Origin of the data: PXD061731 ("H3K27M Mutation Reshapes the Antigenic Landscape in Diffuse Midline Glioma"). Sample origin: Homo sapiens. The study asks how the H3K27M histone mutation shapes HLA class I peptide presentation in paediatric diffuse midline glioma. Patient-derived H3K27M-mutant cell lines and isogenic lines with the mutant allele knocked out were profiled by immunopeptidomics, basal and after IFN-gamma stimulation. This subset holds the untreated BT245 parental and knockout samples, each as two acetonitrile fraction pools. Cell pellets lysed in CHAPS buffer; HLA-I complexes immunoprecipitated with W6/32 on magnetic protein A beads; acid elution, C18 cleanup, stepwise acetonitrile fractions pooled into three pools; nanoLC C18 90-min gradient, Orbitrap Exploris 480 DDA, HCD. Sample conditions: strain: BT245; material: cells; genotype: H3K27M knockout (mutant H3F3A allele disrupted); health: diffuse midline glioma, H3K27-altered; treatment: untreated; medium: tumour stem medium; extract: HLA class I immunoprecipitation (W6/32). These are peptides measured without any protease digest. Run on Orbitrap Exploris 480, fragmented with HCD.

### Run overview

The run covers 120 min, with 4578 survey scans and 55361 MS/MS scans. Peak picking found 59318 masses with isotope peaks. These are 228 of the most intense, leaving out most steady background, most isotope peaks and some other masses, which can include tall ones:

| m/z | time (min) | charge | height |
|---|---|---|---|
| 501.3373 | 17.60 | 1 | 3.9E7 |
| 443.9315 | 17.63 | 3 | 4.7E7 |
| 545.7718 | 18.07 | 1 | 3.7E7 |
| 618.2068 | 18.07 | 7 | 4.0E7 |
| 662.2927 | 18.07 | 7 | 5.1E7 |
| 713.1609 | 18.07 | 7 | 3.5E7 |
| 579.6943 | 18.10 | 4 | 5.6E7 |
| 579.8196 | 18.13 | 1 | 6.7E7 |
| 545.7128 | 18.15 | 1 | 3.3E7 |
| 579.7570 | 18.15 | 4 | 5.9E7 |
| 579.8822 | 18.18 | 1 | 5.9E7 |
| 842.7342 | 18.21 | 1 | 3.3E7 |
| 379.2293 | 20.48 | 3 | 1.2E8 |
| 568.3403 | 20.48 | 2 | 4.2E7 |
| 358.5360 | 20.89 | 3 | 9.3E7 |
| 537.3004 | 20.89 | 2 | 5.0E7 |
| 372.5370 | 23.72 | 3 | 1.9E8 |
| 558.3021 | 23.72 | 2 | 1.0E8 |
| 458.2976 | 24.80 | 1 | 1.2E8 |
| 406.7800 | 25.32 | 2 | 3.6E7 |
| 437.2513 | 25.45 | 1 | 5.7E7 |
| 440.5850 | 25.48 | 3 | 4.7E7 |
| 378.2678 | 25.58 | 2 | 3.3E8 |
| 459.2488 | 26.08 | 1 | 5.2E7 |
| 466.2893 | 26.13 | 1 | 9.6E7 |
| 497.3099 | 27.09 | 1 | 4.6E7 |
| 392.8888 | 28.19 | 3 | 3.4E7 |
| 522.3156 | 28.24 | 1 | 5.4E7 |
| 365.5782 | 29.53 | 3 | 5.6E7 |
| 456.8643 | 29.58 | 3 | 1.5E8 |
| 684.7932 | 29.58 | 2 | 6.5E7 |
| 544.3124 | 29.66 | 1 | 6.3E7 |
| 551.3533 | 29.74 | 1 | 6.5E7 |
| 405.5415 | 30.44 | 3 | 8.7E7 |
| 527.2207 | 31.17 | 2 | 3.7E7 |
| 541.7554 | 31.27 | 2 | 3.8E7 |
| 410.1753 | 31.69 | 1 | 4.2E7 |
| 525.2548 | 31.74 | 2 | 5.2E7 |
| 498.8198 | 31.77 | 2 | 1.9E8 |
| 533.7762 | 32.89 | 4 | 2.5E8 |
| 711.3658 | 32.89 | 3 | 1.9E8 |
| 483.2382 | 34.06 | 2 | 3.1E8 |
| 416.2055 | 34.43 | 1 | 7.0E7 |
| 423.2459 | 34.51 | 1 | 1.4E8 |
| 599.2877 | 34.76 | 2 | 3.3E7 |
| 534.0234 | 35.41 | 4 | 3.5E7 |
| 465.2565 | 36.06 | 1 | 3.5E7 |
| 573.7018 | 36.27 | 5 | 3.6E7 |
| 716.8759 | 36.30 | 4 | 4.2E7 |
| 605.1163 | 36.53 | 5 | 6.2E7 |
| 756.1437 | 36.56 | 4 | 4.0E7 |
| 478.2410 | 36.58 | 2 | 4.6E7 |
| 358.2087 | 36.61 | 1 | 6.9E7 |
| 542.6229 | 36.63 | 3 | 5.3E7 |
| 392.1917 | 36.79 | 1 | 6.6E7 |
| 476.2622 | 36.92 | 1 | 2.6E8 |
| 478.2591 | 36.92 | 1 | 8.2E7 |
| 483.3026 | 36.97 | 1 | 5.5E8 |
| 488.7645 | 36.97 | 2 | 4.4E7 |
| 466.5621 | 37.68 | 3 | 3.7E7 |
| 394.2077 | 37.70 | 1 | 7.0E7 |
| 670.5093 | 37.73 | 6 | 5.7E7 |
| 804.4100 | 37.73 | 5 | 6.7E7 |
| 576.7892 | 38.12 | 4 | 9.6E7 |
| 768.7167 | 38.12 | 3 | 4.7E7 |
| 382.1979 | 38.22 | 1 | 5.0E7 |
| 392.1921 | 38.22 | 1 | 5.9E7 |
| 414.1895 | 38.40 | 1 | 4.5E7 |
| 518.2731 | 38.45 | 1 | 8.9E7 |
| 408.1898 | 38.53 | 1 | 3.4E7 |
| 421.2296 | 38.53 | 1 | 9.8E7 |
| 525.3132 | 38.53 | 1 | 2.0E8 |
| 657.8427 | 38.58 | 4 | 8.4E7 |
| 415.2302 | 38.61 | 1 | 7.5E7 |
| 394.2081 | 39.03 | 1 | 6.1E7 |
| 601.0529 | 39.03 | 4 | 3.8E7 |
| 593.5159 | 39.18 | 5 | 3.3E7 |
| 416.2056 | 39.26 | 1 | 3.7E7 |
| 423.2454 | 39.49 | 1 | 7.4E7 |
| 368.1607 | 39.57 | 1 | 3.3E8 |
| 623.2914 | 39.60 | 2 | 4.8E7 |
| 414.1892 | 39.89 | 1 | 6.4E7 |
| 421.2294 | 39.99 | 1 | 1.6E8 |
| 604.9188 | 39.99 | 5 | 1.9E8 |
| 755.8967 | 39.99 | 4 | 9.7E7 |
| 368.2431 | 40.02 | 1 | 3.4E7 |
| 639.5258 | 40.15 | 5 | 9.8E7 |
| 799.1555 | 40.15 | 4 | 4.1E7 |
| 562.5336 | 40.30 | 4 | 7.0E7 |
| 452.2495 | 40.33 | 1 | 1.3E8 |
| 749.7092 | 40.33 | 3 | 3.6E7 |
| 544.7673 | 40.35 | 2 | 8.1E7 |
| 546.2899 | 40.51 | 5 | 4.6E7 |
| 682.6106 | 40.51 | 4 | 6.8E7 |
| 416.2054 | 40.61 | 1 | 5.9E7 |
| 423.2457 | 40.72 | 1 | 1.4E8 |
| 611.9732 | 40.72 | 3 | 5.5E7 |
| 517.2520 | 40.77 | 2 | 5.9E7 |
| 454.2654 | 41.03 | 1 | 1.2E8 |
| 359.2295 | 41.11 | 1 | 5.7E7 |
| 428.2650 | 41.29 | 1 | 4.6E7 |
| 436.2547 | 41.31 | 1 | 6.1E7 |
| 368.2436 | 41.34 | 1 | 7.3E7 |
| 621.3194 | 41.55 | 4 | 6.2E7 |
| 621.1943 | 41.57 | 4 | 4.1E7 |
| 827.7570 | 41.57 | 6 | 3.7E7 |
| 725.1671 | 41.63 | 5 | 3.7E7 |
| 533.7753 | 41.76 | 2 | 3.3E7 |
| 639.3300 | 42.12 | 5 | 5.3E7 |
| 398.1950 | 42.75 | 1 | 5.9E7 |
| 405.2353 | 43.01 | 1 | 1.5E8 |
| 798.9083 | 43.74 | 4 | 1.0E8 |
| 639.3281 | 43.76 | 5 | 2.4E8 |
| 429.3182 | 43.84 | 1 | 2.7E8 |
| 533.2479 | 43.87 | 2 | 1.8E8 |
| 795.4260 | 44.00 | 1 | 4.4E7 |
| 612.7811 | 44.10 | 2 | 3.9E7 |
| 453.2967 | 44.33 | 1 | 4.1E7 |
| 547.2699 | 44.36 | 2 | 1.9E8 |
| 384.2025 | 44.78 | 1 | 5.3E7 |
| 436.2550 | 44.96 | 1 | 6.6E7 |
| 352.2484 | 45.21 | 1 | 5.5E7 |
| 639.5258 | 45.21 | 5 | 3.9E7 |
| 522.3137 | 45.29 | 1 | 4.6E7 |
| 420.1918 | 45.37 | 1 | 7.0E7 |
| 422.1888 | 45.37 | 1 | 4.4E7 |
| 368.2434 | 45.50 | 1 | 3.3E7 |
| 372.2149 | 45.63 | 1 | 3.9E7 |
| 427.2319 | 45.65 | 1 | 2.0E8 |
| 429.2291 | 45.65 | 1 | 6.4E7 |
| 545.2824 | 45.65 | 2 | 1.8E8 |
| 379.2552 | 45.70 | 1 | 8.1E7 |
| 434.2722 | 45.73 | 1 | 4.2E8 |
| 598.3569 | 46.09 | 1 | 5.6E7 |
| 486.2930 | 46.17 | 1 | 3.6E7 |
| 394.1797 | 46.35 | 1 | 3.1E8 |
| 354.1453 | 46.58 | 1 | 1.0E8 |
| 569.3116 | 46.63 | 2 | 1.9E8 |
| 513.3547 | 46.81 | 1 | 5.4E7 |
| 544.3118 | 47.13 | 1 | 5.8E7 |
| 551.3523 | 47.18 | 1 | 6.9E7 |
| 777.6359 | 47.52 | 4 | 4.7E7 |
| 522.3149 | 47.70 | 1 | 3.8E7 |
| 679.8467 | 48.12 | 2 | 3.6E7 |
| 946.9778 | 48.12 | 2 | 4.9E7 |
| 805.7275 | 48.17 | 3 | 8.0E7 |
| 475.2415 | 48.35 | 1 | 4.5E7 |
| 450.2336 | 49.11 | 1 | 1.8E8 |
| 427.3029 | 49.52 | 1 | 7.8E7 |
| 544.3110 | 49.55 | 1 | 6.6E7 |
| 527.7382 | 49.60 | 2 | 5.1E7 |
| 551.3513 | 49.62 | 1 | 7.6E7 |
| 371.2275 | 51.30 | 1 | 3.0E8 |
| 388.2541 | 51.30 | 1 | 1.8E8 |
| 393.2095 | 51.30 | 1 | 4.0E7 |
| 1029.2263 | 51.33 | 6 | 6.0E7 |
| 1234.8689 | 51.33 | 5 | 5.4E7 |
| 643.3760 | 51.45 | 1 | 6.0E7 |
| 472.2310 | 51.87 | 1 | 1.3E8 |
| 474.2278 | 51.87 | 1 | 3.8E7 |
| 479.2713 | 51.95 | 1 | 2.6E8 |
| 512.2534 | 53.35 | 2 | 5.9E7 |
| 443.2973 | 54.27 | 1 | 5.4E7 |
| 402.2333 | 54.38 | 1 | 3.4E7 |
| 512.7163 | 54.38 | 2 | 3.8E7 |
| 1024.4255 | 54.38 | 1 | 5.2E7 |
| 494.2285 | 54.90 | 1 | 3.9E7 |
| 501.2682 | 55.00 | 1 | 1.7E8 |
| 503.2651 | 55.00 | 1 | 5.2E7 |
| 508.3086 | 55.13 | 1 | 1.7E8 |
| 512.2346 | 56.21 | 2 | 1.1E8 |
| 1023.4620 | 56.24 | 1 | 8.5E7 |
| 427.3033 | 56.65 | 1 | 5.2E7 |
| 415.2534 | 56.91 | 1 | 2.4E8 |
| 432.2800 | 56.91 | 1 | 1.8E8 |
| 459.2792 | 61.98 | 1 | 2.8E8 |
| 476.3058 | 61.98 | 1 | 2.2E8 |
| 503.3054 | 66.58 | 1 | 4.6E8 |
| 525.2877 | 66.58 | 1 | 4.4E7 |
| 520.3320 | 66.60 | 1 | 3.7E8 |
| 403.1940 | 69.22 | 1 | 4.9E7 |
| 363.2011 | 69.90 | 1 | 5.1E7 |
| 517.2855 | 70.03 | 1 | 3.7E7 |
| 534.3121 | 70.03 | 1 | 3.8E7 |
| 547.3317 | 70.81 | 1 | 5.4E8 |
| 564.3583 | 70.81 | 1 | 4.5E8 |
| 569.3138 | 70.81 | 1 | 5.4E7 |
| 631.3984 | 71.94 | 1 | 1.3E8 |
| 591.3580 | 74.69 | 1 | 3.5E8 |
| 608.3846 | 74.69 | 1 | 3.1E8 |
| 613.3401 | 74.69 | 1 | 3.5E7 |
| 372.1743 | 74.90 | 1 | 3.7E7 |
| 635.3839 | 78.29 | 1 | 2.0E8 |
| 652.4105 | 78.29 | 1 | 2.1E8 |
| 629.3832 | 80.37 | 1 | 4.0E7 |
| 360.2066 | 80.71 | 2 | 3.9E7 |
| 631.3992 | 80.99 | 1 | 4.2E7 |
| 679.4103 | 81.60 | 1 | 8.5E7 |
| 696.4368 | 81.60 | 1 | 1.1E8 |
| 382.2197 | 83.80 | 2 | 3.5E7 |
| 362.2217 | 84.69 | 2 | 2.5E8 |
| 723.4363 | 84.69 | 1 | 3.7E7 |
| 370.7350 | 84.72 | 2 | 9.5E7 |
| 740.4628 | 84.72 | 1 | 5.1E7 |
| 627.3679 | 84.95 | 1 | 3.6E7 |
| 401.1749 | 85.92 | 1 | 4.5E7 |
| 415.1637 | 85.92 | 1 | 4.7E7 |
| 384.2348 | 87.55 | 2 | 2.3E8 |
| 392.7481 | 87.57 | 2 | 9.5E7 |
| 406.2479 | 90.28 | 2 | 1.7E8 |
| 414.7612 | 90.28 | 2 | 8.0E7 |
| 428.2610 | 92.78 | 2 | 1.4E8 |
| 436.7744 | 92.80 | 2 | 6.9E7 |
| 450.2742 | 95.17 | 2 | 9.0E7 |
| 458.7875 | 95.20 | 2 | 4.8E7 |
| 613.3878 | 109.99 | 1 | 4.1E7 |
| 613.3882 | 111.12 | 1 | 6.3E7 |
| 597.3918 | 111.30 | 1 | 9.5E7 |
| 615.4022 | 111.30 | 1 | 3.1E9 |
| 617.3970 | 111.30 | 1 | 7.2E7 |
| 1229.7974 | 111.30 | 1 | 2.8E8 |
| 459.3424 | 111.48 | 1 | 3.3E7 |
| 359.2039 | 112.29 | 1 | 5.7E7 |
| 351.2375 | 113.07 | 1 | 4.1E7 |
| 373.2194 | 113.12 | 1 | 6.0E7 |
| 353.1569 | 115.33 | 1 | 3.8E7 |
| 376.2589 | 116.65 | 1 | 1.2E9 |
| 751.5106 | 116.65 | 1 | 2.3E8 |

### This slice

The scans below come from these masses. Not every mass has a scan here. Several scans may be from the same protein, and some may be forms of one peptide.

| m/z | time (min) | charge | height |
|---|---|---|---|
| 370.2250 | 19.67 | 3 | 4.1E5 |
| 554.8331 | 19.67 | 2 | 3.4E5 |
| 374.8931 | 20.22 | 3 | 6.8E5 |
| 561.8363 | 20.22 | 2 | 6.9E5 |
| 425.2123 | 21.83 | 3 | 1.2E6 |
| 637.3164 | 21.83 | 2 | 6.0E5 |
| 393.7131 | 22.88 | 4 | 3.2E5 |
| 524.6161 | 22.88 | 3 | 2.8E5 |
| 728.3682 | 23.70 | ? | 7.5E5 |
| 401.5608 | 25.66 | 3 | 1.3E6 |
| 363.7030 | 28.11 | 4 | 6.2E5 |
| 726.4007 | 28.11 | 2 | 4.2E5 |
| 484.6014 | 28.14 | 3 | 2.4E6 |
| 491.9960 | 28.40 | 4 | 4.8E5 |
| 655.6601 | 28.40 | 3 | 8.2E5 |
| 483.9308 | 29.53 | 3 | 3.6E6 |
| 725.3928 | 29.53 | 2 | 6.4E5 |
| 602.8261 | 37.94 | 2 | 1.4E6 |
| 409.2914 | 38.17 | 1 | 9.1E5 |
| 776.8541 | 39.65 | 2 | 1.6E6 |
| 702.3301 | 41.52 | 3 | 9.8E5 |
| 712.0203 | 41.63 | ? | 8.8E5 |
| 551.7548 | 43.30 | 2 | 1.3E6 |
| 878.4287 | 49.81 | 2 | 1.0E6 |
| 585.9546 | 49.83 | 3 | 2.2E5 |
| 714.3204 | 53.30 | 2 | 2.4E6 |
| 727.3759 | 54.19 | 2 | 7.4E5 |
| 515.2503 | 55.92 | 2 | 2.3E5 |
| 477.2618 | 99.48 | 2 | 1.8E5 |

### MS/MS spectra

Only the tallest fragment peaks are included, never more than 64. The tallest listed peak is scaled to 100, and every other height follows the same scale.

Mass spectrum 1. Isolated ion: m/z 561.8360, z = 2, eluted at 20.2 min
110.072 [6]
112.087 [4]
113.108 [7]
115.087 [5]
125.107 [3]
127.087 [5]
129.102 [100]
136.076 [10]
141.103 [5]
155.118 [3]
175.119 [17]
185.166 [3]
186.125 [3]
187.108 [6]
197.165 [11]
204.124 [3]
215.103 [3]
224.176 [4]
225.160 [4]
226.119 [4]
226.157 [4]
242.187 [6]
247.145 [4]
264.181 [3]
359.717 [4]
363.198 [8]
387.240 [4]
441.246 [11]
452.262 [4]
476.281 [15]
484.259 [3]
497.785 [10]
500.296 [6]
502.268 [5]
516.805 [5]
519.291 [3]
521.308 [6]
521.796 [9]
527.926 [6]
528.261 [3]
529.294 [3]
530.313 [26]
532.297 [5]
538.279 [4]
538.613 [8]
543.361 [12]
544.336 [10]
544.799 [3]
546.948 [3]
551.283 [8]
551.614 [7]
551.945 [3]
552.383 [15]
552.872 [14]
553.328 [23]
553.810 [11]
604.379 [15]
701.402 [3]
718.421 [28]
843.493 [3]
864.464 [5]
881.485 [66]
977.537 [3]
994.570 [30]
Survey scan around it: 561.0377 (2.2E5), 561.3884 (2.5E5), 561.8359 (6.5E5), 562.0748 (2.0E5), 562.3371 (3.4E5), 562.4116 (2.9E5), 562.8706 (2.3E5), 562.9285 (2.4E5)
Annotated peaks: 175.12: y1 +R, 363.20: y3 +TS, 476.28: y4 +I, 604.38: y5 +K, 718.42: y6 +N, 359.72: y6^2+, 881.49: y7 +Y, 441.25: y7^2+, 994.57: y8 +L, 497.79: y8^2+, 242.19: b2 +KL, 519.29: b4 +YN, 864.46: y7-NH3, 977.54: y8-NH3, 224.18: b2-H2O, 225.16: b2-NH3, 387.24: b3-H2O, 502.27: b4-NH3, 553.33: precursor-NH3^2+, 112.09: immonium R-NH3, 136.08: immonium Y
Proposed peptide: KLYNKITSR
Confidence: near certain
Protein: Polyribonucleotide 5'-hydroxyl-kinase Clp1 (CLP1, Q92989)

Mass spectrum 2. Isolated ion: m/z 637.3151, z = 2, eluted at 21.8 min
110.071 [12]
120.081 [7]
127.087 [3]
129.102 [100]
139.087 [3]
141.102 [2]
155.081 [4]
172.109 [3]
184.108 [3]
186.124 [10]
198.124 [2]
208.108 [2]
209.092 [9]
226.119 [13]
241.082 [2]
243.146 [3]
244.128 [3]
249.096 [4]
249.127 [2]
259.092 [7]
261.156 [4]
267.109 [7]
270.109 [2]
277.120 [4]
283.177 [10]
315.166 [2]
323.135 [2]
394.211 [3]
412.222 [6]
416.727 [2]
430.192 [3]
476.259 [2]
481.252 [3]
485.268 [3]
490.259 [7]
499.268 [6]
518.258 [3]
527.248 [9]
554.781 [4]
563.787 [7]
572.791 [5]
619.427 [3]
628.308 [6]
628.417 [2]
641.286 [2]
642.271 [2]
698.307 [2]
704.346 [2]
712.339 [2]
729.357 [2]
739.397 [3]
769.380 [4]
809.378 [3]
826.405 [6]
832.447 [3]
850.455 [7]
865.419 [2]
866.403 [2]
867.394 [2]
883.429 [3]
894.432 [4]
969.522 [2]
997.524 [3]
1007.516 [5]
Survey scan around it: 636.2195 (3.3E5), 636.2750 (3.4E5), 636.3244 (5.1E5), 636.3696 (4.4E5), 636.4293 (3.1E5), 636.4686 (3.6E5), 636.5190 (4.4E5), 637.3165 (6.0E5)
Annotated peaks: 894.43: y7, 1007.52: y8 +I, 572.79: y9^2+ +H, 267.11: b2 +EH, 850.46: b7, 997.52: b8 +F, 499.27: b8^2+, 563.79: b9^2+ +E, 259.09: y2-H2O, 249.10: b2-H2O, 704.35: b6-H2O, 832.45: b7-H2O, 416.73: b7-H2O^2+, 490.26: b8-H2O^2+, 554.78: b9-H2O^2+, 969.52: a8, 628.31: precursor-H2O^2+, 315.17: internal EGK, 110.07: immonium H, 120.08: immonium F
Proposed peptide: EHIREGKFEE
Confidence: near certain
Protein: V-type proton ATPase 116 kDa subunit a 1 (ATP6V0A1, Q93050)

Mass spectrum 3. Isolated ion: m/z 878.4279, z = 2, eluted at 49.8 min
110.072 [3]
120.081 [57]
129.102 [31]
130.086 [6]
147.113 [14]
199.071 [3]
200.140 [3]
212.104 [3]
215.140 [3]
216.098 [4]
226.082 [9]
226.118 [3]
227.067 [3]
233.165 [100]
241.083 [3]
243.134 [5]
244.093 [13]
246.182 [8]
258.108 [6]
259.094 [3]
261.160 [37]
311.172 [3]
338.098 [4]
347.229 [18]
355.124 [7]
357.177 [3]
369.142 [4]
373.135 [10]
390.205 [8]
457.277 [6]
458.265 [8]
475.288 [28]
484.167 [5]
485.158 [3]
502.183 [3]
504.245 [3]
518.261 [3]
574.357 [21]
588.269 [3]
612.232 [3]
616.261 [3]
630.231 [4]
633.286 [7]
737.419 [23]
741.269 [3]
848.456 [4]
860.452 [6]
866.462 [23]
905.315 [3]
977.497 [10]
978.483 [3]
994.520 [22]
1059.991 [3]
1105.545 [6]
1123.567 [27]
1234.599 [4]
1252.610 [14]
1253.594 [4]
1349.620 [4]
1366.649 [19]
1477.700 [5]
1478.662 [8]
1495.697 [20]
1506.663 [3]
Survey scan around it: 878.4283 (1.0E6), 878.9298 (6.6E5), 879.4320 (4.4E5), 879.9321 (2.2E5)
Annotated peaks: 147.11: y1 +K, 246.18: y2 +V, 347.23: y3 +T, 475.29: y4 +Q, 574.36: y5 +V, 737.42: y6 +Y, 866.46: y7 +E, 994.52: y8 +Q, 1123.57: y9 +E, 1252.61: y10 +E, 1366.65: y11 +N, 1495.70: y12 +E, 261.16: b2 +FI, 390.21: b3 +E, 504.25: b4 +N, 633.29: b5 +E, 129.10: y1-H2O, 130.09: y1-NH3, 457.28: y4-H2O, 458.27: y4-NH3, 848.46: y7-H2O, 977.50: y8-NH3, 1105.55: y9-H2O, 1234.60: y10-H2O, 1349.62: y11-NH3, 1478.66: y12-NH3, 616.26: b5-NH3, 233.17: a2, 215.14: internal IE-CO, 216.10: internal EN-CO, 226.08: internal EN-H2O, 241.08: internal EE-H2O, 243.13: internal IE, 244.09: internal EN, 258.11: internal EQ, 259.09: internal EE, 355.12: internal ENE-H2O, 357.18: internal IEN, 373.14: internal ENE, 120.08: immonium F
Proposed peptide: FIENEEQEYVQTVK
Confidence: near certain
Protein: Annexin A1 (ANXA1, P04083)

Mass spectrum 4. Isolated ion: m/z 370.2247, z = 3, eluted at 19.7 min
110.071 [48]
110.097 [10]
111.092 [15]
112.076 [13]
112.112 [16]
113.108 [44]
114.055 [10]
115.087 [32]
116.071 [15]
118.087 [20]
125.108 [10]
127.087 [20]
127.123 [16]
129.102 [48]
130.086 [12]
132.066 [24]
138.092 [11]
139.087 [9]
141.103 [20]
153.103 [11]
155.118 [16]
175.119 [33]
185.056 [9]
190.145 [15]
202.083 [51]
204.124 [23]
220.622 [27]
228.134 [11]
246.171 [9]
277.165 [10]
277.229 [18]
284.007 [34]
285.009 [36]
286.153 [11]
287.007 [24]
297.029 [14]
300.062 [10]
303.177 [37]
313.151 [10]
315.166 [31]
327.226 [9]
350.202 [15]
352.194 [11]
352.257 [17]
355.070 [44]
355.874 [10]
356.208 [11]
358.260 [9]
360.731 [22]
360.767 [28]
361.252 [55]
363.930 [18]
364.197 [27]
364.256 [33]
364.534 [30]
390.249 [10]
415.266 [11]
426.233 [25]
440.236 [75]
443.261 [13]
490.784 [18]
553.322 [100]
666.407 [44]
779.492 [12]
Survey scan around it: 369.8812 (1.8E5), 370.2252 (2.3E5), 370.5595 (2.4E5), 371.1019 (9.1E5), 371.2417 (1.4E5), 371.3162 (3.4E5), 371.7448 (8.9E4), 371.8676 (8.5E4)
Annotated peaks: 175.12: y1 +R, 303.18: y2 +Q, 440.24: y3 +H, 220.62: y3^2+, 553.32: y4 +I, 277.17: y4^2+, 666.41: y5 +I, 779.49: y6 +L, 390.25: y6^2+, 490.78: y8^2+ +SN, 443.26: b4, 286.15: y2-NH3, 313.15: b3-NH3, 426.23: b4-NH3, 415.27: a4, 315.17: internal SNL, 110.07: immonium H
Proposed peptide: KSNLIIHQR
Confidence: near certain
Protein: Zinc finger protein 133 (ZNF133, P52736)

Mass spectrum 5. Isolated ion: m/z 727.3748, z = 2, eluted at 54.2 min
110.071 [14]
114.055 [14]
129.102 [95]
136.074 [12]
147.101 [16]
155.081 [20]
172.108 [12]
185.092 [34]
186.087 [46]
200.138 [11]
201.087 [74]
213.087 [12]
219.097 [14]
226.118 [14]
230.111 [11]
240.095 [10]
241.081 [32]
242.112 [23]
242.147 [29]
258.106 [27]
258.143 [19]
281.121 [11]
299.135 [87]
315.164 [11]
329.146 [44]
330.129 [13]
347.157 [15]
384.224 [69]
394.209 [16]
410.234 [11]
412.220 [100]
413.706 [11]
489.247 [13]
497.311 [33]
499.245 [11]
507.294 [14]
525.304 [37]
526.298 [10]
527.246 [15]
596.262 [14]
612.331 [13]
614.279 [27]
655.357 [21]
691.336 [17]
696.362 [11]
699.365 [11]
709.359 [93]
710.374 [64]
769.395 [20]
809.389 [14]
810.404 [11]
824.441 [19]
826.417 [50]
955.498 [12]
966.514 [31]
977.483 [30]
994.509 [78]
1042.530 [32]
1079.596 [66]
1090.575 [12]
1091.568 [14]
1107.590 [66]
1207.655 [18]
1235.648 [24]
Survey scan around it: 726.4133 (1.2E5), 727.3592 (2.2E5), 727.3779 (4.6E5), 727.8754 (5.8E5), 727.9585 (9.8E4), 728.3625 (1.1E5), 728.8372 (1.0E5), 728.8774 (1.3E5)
Annotated peaks: 219.10: y2 +EA, 347.16: y3 +Q, 955.50: y9, 1042.53: y10 +S, 114.06: b1 +[Acetyl]-A, 185.09: b2 +A, 299.14: b3 +N, 412.22: b4 +L, 655.36: b6 +SR, 769.40: b7 +N, 826.42: b8 +G, 994.51: b10 +PA, 1107.59: b11 +L, 1235.65: b12 +Q, 201.09: y2-H2O, 329.15: y3-H2O, 330.13: y3-NH3, 281.12: b3-H2O, 394.21: b4-H2O, 809.39: b8-NH3, 977.48: b10-NH3, 489.25: b10-NH3^2+, 1090.58: b11-NH3, 384.22: a4, 966.51: a10, 1079.60: a11, 1207.66: a12, 155.08: internal GP, 186.09: internal AN, 226.12: internal GPA, 315.16: internal NLS
Proposed peptide: [Acetyl]-AANLSRNGPALQEA
Confidence: near certain
Protein: Drebrin-like protein (DBNL, Q9UJU6)

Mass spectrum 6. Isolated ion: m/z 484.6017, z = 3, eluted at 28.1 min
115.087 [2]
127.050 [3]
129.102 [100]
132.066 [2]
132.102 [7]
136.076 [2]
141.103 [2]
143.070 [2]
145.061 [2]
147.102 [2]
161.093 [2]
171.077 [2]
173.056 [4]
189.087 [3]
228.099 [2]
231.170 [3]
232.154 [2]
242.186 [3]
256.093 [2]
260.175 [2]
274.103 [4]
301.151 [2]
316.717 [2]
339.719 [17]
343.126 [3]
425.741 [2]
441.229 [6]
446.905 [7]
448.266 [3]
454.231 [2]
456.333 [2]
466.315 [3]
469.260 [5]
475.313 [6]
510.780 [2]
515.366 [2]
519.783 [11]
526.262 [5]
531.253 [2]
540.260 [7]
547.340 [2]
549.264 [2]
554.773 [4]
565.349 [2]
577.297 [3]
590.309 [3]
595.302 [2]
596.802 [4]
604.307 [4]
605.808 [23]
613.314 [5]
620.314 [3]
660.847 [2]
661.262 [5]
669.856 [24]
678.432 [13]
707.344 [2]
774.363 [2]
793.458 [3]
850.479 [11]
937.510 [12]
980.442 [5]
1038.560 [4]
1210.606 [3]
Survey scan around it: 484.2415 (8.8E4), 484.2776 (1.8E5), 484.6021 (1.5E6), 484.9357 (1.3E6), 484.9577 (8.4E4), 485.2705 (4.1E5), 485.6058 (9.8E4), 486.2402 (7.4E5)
Annotated peaks: 132.10: y1 +L, 231.17: y2 +V, 515.37: y4 +RK, 678.43: y5 +Y, 339.72: y5^2+, 793.46: y6 +D, 850.48: y7 +G, 425.74: y7^2+, 937.51: y8 +S, 469.26: y8^2+, 1038.56: y9 +T, 519.78: y9^2+, 577.30: y10^2+ +D, 1210.61: y11 +G, 605.81: y11^2+, 669.86: y12^2+ +K, 446.91: y12^3+, 242.19: b2 +IK, 774.36: b8, 660.85: b12^2+, 510.78: y9-H2O^2+, 596.80: y11-H2O^2+, 141.10: b3-H2O^2+, 127.05: internal SG-H2O, 145.06: internal SG, 161.09: internal TS-CO, 171.08: internal TS-H2O, 173.06: internal GD, 189.09: internal TS, 256.09: internal GDT-H2O, 274.10: internal GDT, 301.15: internal KGD, 448.27: internal YRK, 136.08: immonium Y
Proposed peptide: IKGDTSGDYRKVL
Confidence: near certain
Protein: Annexin A4 (ANXA4, P09525)

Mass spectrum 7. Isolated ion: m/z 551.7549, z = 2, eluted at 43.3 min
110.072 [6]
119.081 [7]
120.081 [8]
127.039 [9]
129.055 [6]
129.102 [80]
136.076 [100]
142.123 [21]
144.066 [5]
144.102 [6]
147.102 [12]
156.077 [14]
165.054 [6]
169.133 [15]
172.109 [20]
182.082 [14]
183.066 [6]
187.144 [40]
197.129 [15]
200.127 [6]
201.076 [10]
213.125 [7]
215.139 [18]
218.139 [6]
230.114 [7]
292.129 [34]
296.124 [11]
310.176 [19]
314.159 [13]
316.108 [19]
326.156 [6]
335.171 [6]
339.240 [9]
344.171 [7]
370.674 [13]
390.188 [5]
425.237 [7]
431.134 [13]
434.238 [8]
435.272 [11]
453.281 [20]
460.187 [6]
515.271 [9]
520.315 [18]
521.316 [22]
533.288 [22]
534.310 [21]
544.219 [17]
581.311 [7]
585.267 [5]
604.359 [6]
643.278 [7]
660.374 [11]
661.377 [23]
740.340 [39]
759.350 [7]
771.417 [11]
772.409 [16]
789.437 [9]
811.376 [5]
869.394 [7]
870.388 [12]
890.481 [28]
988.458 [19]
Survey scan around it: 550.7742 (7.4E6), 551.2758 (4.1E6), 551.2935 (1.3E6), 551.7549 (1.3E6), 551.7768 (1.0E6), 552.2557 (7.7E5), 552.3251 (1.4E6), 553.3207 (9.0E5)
Annotated peaks: 156.08: y1 +H, 316.11: y2 +C[Carbamidomethyl], 431.13: y3 +D, 544.22: y4 +L, 740.34: y6 +PV, 370.67: y6^2+, 811.38: y7 +A, 292.13: b3 +AGY, 425.24: internal PVLD, 585.27: internal PVLDC[Carbamidomethyl], 110.07: immonium H, 136.08: immonium Y
Proposed peptide: AGYAPVLDC[Carbamidomethyl]H
Confidence: near certain
Protein: Elongation factor 1-alpha 1 (EEF1A1, P68104) (or a close relative)

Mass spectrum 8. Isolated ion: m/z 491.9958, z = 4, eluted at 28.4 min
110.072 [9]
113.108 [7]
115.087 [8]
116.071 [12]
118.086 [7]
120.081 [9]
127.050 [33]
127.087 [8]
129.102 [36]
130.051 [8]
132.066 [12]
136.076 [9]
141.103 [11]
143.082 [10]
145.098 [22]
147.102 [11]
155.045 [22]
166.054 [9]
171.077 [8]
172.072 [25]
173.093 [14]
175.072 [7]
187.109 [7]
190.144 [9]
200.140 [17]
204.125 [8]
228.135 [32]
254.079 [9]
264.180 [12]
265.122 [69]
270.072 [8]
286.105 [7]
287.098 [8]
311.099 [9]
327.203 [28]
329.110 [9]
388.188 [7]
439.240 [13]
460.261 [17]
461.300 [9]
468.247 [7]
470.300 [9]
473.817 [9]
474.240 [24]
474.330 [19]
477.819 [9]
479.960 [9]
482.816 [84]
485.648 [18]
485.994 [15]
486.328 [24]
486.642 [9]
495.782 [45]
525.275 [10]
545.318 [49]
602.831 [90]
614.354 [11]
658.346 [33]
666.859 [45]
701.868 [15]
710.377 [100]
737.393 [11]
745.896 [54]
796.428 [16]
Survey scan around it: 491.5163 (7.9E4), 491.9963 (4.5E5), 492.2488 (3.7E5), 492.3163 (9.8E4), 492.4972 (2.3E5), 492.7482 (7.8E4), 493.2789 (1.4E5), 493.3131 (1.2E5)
Annotated peaks: 460.26: y8^2+, 495.78: y9^2+ +A, 545.32: y10^2+ +V, 602.83: y11^2+ +D, 666.86: y12^2+ +Q, 710.38: y13^2+ +S, 745.90: y14^2+ +A, 796.43: y15^2+ +T, 172.07: b2 +GN, 287.10: b3 +D, 658.35: y12-NH3^2+, 701.87: y13-NH3^2+, 155.05: b2-NH3, 270.07: b3-NH3, 145.10: internal TA-CO, 173.09: internal TA, 120.08: immonium F
Proposed peptide: GNDSTASQDVANRFARKGA
Confidence: near certain
Protein: Protein kinase C alpha type (PRKCA, P17252)

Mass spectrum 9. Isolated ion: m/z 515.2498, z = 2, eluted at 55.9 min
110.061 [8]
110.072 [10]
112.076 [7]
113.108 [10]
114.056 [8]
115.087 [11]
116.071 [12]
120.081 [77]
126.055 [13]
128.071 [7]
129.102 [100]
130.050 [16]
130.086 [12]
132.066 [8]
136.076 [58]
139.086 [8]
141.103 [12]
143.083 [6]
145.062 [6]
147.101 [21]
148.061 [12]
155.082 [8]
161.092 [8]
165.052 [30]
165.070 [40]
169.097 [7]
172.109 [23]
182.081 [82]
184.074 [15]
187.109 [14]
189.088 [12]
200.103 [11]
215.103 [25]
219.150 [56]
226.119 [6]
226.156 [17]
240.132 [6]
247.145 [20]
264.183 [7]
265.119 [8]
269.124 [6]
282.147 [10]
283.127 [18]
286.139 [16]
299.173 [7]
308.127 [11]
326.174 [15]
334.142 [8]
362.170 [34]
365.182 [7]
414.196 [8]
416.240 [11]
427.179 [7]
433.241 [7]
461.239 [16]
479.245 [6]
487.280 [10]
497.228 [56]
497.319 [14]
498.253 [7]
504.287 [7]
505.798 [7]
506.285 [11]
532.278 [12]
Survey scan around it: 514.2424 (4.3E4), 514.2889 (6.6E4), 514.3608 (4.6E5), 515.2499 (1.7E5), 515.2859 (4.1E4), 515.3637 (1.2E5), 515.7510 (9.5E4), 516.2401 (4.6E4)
Annotated peaks: 182.08: y1 +Y, 283.13: y2 +T, 247.15: b2 +FV, 362.17: b3 +D, 461.24: b4 +V, 532.28: b5 +A, 265.12: y2-H2O, 219.15: a2, 286.14: internal DVA, 299.17: internal VAQ, 414.20: internal DVAQ, 120.08: immonium F, 136.08: immonium Y
Proposed peptide: FVDVAQSTY
Confidence: near certain
Protein: SEC14 domain and spectrin repeat-containing protein 1 (SESTD1, Q86VW0)

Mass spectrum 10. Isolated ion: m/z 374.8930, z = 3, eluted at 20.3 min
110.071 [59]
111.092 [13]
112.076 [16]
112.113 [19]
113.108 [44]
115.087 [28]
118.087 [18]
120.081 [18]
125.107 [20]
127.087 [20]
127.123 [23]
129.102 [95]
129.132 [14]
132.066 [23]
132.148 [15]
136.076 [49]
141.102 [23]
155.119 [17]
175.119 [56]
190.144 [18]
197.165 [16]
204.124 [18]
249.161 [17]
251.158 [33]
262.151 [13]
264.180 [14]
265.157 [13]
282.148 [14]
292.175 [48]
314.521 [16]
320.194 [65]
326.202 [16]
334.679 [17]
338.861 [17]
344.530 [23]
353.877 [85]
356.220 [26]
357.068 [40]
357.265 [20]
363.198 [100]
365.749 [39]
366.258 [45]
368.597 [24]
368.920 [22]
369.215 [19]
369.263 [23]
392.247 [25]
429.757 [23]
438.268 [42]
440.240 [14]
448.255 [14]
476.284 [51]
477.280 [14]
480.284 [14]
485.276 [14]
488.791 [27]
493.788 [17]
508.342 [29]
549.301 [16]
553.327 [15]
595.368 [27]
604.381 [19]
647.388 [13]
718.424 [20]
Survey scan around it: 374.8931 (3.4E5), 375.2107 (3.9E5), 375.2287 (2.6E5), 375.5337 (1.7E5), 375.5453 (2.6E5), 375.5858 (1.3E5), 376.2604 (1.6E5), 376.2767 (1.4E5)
The same neutral mass as scan 1, at another charge and at about the same time. Shared peaks include that scan's y1, y3, y4, y5 and y6.
Annotated peaks: 175.12: y1 +R, 262.15: y2 +S, 363.20: y3 +T, 476.28: y4 +I, 604.38: y5 +K, 718.42: y6 +N, 647.39: b5, 369.22: precursor-NH3^3+, 136.08: immonium Y
Proposed peptide: KLYNKITSR
Confidence: near certain
Protein: Polyribonucleotide 5'-hydroxyl-kinase Clp1 (CLP1, Q92989)

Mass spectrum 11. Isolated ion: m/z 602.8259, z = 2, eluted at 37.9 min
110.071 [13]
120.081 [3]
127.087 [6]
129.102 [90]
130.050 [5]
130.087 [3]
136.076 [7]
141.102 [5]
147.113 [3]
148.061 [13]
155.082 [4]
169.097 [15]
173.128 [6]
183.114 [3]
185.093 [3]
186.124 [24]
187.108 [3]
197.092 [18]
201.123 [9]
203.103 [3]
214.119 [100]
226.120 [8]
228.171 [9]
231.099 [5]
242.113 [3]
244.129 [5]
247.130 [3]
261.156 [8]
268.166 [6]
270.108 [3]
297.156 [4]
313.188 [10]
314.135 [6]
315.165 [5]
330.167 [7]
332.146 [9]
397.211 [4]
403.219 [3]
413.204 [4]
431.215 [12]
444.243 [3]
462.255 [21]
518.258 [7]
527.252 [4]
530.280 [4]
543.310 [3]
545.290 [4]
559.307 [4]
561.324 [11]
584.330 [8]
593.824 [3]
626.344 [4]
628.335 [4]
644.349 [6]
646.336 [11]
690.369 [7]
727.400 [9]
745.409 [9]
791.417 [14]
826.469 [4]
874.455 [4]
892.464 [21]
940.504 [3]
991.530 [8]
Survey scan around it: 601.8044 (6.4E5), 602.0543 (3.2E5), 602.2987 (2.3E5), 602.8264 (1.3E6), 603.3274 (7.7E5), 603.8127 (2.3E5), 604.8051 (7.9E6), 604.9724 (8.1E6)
Annotated peaks: 148.06: y1 +E, 247.13: y2 +V, 462.26: y4 +KS, 561.32: y5 +V, 690.37: y6 +E, 791.42: y7 +T, 892.46: y8 +T, 991.53: y9 +V, 214.12: b2 +VN, 313.19: b3 +V, 130.05: y1-H2O, 444.24: y4-H2O, 543.31: y5-H2O, 874.46: y8-H2O, 197.09: b2-NH3, 397.21: b4-NH3, 940.50: b9-H2O, 186.12: a2, 593.82: precursor-H2O^2+, 169.10: internal SV-H2O, 173.13: internal VT-CO, 183.11: internal VT-H2O, 185.09: internal TT-H2O, 187.11: internal SV, 201.12: internal VT, 203.10: internal TT, 228.17: internal VK, 231.10: internal TE, 297.16: internal NVT-H2O, 314.14: internal TTE-H2O, 315.17: internal NVT, 330.17: internal TEV, 332.15: internal TTE, 431.22: internal VTTE
Proposed peptide: VNVTTEVKSVE
Confidence: near certain
Protein: Elongation factor 1-alpha 1 (EEF1A1, P68104) (or a close relative)

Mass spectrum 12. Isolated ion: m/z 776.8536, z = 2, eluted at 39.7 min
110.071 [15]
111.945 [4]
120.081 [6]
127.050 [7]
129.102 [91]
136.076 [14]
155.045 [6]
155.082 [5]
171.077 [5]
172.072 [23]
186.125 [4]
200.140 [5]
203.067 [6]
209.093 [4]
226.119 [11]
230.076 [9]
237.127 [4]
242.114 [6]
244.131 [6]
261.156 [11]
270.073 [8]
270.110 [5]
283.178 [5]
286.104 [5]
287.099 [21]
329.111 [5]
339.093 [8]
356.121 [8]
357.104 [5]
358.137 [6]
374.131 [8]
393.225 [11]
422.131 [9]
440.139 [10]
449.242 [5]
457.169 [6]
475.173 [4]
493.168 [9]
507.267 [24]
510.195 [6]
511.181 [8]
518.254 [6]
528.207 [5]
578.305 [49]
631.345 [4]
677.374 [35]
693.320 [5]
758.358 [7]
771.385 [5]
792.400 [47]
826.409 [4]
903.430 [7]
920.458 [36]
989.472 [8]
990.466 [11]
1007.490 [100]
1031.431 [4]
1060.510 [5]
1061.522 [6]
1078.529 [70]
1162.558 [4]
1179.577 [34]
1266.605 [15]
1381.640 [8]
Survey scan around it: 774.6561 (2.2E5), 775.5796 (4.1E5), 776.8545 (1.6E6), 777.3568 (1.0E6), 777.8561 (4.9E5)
Annotated peaks: 237.13: y2 +FA, 393.23: y3 +R, 507.27: y4 +N, 578.31: y5 +A, 677.37: y6 +V, 792.40: y7 +D, 920.46: y8 +Q, 1007.49: y9 +S, 1078.53: y10 +A, 1179.58: y11 +T, 1266.61: y12 +S, 1381.64: y13 +D, 172.07: b2 +GN, 287.10: b3 +D, 374.13: b4 +S, 903.43: y8-NH3, 989.47: y9-H2O, 990.47: y9-NH3, 1060.51: y10-H2O, 1162.56: y11-NH3, 155.05: b2-NH3, 270.07: b3-NH3, 356.12: b4-H2O, 357.10: b4-NH3, 457.17: b5-H2O, 528.21: b6-H2O, 203.07: internal DS, 230.08: internal ND, 120.08: immonium F, 1061.52: y10-H2O isotope
Proposed peptide: GNDSTASQDVANRFA
Confidence: near certain
Protein: Protein kinase C alpha type (PRKCA, P17252)

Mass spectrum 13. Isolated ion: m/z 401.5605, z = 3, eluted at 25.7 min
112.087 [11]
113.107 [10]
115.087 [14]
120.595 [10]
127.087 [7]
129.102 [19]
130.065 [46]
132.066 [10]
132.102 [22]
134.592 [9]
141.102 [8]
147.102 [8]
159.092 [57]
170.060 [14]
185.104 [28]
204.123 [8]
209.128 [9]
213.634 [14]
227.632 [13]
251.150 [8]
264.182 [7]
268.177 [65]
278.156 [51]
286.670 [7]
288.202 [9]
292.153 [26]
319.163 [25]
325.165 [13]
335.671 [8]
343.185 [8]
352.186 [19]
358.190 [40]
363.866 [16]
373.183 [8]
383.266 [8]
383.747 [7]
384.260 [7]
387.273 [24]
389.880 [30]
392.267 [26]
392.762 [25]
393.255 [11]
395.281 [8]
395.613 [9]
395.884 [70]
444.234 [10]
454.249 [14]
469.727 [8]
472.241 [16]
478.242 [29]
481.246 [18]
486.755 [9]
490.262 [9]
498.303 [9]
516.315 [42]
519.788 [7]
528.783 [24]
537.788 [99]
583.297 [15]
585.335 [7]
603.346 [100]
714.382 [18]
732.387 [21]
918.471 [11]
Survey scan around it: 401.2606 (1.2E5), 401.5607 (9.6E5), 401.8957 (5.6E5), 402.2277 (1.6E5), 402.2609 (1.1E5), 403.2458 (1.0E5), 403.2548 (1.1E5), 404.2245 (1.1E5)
Annotated peaks: 132.10: y1 +L, 387.27: y3 +RV, 516.32: y4 +E, 603.35: y5 +S, 732.39: y6 +E, 918.47: y7 +W, 537.79: y8^2+ +R, 486.76: b7^2+, 498.30: y4-H2O, 585.34: y5-H2O, 714.38: y6-H2O, 528.78: y8-H2O^2+, 268.18: b2-NH3, 134.59: b2-NH3^2+, 227.63: b3-NH3^2+, 583.30: b4-NH3, 292.15: b4-NH3^2+, 335.67: b5-NH3^2+, 478.24: b7-NH3^2+, 395.88: precursor-NH3^3+, 373.18: internal SER, 112.09: immonium R-NH3, 159.09: immonium W
Proposed peptide: KRWESERVL
Confidence: near certain
Protein: AP-3 complex subunit mu-1 (AP3M1, Q9Y2T2)

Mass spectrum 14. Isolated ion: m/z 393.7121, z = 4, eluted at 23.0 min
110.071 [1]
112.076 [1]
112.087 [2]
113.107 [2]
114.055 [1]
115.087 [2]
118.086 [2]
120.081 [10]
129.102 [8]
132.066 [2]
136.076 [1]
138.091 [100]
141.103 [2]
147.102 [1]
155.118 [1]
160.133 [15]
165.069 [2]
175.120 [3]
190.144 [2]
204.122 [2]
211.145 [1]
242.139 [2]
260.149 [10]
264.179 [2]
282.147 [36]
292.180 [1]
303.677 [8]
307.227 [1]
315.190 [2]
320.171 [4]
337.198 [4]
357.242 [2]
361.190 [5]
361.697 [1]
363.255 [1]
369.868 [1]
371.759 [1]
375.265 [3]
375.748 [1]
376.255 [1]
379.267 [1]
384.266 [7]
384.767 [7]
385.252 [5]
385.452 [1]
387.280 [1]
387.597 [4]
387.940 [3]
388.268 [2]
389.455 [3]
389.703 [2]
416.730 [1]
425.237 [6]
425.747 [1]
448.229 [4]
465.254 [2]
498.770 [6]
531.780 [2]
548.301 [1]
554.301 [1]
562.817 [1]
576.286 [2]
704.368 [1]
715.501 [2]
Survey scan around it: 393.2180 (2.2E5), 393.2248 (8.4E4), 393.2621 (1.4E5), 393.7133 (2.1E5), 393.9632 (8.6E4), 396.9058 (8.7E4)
Annotated peaks: 175.12: y1 +R, 303.68: y4^2+ +FQR, 361.19: y5^2+ +D, 425.24: y6^2+ +K, 498.77: y7^2+ +F, 320.17: b2 +RY, 448.23: b3 +Q, 576.29: b4 +Q, 292.18: a2, 389.46: precursor-NH3^4+, 112.09: immonium R-NH3, 120.08: immonium F, 136.08: immonium Y, 389.70: precursor-NH3^4+ isotope
Proposed peptide: RYQQFKDFQRR
Confidence: near certain
Protein: ATP-dependent RNA helicase DDX39A (DDX39A, O00148) (or a close relative)

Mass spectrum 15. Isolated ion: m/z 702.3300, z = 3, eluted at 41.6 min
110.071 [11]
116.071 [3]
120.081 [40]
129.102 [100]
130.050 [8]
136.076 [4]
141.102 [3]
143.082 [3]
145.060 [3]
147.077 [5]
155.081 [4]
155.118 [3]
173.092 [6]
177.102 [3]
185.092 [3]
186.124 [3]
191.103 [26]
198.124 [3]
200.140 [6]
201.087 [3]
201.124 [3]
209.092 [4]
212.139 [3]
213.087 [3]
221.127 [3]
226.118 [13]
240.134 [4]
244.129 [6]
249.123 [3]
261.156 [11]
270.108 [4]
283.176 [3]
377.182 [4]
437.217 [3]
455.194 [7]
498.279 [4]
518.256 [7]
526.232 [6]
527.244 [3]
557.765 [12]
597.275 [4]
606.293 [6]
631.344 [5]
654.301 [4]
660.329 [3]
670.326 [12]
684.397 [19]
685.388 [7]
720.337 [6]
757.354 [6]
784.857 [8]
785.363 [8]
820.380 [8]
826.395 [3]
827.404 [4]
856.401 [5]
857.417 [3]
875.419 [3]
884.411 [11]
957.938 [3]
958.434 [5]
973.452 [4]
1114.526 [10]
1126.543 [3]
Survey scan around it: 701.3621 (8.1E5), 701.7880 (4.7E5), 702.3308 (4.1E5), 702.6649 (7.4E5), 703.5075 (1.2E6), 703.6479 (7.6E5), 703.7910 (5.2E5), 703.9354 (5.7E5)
Annotated peaks: 191.10: y2 +TA, 498.28: b5, 670.33: b7 +GD, 757.35: b8 +S, 1114.53: b11 +KND, 557.77: b11^2+, 606.29: b12^2+ +P, 720.34: b14^2+ +PM, 784.86: b15^2+ +E, 820.38: b16^2+ +A, 884.41: b18^2+ +AG, 957.94: b19^2+ +F, 173.09: y2-H2O, 377.18: y4-H2O, 973.45: y10-H2O, 455.19: internal PPME, 526.23: internal PPMEA, 120.08: immonium F, 785.36: b15^2+ isotope, 958.43: b19^2+ isotope
Proposed peptide: RGNVAGDSKNDPPMEAAGFTA
Confidence: near certain
Protein: Elongation factor 1-alpha 1 (EEF1A1, P68104) (or a close relative)

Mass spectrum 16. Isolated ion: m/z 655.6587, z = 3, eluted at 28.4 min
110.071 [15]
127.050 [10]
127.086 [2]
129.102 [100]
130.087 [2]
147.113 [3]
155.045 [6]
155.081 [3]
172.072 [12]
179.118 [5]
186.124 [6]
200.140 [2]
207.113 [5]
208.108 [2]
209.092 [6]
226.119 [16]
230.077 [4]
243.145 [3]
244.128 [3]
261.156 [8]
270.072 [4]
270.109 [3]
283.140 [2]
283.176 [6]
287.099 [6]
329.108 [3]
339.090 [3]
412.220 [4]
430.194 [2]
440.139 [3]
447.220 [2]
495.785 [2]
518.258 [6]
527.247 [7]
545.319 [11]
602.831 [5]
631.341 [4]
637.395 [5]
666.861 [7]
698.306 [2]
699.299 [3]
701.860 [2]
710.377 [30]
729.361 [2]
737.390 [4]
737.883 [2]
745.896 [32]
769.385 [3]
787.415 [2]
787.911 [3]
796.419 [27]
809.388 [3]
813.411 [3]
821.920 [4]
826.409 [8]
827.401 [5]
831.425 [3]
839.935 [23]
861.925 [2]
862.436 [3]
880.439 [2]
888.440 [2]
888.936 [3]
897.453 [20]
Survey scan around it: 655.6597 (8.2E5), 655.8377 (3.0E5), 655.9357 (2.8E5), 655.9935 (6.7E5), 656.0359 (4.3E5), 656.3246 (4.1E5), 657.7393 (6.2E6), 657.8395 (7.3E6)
The same neutral mass as scan 8, in a different charge state and at about the same time. Recurring here: scan 8's b3, y9^2+, y10^2+, y11^2+, y12^2+, y13^2+, y14^2+ and y15^2+.
Annotated peaks: 495.79: y9^2+, 545.32: y10^2+ +V, 602.83: y11^2+ +D, 666.86: y12^2+ +Q, 710.38: y13^2+ +S, 745.90: y14^2+ +A, 796.42: y15^2+ +T, 839.94: y16^2+ +S, 897.45: y17^2+ +D, 172.07: b2 +GN, 287.10: b3 +D, 243.15: y5-NH3^2+, 701.86: y13-NH3^2+, 787.42: y15-H2O^2+, 787.91: y15-NH3^2+, 831.43: y16-NH3^2+, 888.44: y17-H2O^2+, 888.94: y17-NH3^2+, 155.05: b2-NH3, 270.07: b3-NH3, 186.12: internal KG, 230.08: internal ND, 430.19: internal SQDV
Proposed peptide: GNDSTASQDVANRFARKGA
Confidence: near certain
Protein: Protein kinase C alpha type (PRKCA, P17252)

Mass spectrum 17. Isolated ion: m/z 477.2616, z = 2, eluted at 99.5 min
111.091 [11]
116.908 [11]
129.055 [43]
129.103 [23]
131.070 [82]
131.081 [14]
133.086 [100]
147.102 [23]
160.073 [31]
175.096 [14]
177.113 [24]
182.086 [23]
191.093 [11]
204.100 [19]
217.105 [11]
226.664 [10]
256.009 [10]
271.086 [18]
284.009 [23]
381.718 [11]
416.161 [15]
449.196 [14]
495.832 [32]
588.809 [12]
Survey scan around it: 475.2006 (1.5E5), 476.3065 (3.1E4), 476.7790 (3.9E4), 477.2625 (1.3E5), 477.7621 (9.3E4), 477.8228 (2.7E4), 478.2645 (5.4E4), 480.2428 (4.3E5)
Annotated peaks: nothing assigned
Proposed peptide: unassigned

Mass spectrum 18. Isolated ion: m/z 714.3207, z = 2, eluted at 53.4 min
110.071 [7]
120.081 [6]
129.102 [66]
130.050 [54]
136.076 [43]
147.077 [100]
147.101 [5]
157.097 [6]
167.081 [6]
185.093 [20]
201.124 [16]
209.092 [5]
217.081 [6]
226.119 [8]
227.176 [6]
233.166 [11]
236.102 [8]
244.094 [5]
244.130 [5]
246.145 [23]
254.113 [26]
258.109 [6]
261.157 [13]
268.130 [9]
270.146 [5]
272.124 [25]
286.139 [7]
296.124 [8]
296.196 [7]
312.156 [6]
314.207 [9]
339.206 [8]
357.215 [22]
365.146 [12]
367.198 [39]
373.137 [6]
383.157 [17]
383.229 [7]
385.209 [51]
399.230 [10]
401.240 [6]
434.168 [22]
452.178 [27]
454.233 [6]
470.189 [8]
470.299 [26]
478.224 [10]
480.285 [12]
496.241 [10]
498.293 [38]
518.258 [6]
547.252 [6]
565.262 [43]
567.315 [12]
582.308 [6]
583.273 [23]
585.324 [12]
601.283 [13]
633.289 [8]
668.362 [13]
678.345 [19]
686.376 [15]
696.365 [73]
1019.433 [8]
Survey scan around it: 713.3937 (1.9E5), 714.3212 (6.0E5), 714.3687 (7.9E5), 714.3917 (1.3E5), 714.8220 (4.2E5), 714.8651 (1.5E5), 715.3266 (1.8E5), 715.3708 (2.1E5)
Relative to scan 3, this peptide measures about 328.21 Da lighter. Recurring here: that scan's b2 and b5. Moved by the same mass: scan 3's y4 to 147.08 (y1 here), y5 to 246.15 (y2 here).
Annotated peaks: 147.08: y1 +Q, 246.15: y2 +V, 261.16: b2 +FI, 633.29: b5 +ENE, 1019.43: b8 +EQE, 130.05: y1-NH3, 233.17: a2, 373.14: internal ENE, 120.08: immonium F, 136.08: immonium Y
Proposed peptide: FIENEEQEYVQ
Confidence: near certain
Protein: Annexin A1 (ANXA1, P04083)

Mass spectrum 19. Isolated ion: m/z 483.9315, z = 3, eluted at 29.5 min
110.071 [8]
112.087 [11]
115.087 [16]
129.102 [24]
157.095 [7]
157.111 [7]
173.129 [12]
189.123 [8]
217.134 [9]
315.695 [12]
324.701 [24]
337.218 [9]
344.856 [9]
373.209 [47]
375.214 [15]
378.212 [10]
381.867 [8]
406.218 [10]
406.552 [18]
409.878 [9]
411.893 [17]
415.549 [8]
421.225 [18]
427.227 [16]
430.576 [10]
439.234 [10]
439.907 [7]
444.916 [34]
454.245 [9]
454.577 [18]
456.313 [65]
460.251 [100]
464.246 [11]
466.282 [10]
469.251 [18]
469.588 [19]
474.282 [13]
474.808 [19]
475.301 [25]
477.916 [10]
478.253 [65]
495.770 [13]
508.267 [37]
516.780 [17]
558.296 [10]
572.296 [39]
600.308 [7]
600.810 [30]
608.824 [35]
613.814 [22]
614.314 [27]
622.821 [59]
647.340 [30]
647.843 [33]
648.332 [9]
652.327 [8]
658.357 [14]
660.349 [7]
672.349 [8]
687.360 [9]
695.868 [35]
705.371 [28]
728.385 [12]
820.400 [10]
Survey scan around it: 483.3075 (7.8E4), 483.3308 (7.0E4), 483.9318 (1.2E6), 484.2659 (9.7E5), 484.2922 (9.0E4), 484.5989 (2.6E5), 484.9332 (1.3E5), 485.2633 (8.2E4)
Annotated peaks: 189.12: y2 +VA, 705.37: y6, 820.40: y7 +D, 647.34: y11^2+, 375.21: b3 +RFA, 474.28: b4 +V, 315.70: b5^2+ +R, 373.21: b6^2+ +D, 516.78: b8^2+ +MR, 687.36: y6-H2O, 728.39: b6-NH3, 508.27: b8-NH3^2+, 572.30: b9-NH3^2+, 622.82: b10-NH3^2+, 672.35: b11-NH3^2+, 478.25: precursor-NH3^3+, 112.09: immonium R-NH3, 647.84: y11^2+ isotope
Proposed peptide: RFAVRDMRQTVA
Confidence: near certain
Protein: Elongation factor 1-alpha 1 (EEF1A1, P68104) (or a close relative)

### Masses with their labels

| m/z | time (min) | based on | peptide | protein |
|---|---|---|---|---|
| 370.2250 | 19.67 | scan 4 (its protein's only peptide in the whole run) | KSNLIIHQR | ZNF133 (rests on one peptide) |
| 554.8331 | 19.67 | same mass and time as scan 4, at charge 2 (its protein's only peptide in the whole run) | KSNLIIHQR | ZNF133 (rests on one peptide) |
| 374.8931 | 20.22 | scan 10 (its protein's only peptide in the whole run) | KLYNKITSR | CLP1 (rests on one peptide) |
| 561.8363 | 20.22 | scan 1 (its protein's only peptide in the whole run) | KLYNKITSR | CLP1 (rests on one peptide) |
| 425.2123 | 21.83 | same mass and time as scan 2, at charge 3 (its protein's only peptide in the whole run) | EHIREGKFEE | ATP6V0A1 (rests on one peptide) |
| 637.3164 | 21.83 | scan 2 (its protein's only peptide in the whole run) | EHIREGKFEE | ATP6V0A1 (rests on one peptide) |
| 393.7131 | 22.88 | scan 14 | RYQQFKDFQRR | DDX39A (or a close relative) |
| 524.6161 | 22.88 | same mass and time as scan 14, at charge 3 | RYQQFKDFQRR | DDX39A (or a close relative) |
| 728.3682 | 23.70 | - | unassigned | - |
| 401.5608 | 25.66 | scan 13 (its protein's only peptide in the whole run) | KRWESERVL | AP3M1 (rests on one peptide) |
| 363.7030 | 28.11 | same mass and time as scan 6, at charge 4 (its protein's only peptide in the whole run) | IKGDTSGDYRKVL | ANXA4 (rests on one peptide) |
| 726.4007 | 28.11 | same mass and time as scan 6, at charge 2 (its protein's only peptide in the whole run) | IKGDTSGDYRKVL | ANXA4 (rests on one peptide) |
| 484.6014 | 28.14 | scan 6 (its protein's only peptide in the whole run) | IKGDTSGDYRKVL | ANXA4 (rests on one peptide) |
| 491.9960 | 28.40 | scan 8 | GNDSTASQDVANRFARKGA | PRKCA |
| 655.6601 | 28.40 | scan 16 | GNDSTASQDVANRFARKGA | PRKCA |
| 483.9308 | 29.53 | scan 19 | RFAVRDMRQTVA | EEF1A1 (or a close relative) |
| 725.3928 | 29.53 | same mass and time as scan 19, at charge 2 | RFAVRDMRQTVA | EEF1A1 (or a close relative) |
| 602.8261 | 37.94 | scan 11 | VNVTTEVKSVE | EEF1A1 (or a close relative) |
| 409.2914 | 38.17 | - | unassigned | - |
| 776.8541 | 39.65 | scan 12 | GNDSTASQDVANRFA | PRKCA |
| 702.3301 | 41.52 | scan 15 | RGNVAGDSKNDPPMEAAGFTA | EEF1A1 (or a close relative) |
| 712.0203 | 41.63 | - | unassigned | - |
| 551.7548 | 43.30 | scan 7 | AGYAPVLDC[Carbamidomethyl]H | EEF1A1 (or a close relative) |
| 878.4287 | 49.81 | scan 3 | FIENEEQEYVQTVK | ANXA1 |
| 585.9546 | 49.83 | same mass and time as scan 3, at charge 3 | FIENEEQEYVQTVK | ANXA1 |
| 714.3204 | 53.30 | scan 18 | FIENEEQEYVQ | ANXA1 |
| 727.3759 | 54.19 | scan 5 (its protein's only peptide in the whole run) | [Acetyl]-AANLSRNGPALQEA | DBNL (rests on one peptide) |
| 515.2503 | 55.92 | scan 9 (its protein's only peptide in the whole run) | FVDVAQSTY | SESTD1 (rests on one peptide) |
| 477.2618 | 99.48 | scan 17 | unassigned | - |

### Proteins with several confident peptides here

- Scans 3 and 18: 2 peptides of Annexin A1 (ANXA1, P04083). These scans cover residues 13-26 of its 346 residues.
- Scans 7, 11, 15 and 19: 4 peptides of Elongation factor 1-alpha 1 (EEF1A1, P68104). These scans cover residues 283-293, 322-342, 355-364 and 423-434 of its 462 residues. Each could also come from a close relative.
- Scans 8, 12 and 16: 2 peptides of Protein kinase C alpha type (PRKCA, P17252). These scans cover residues 7-25 of its 672 residues.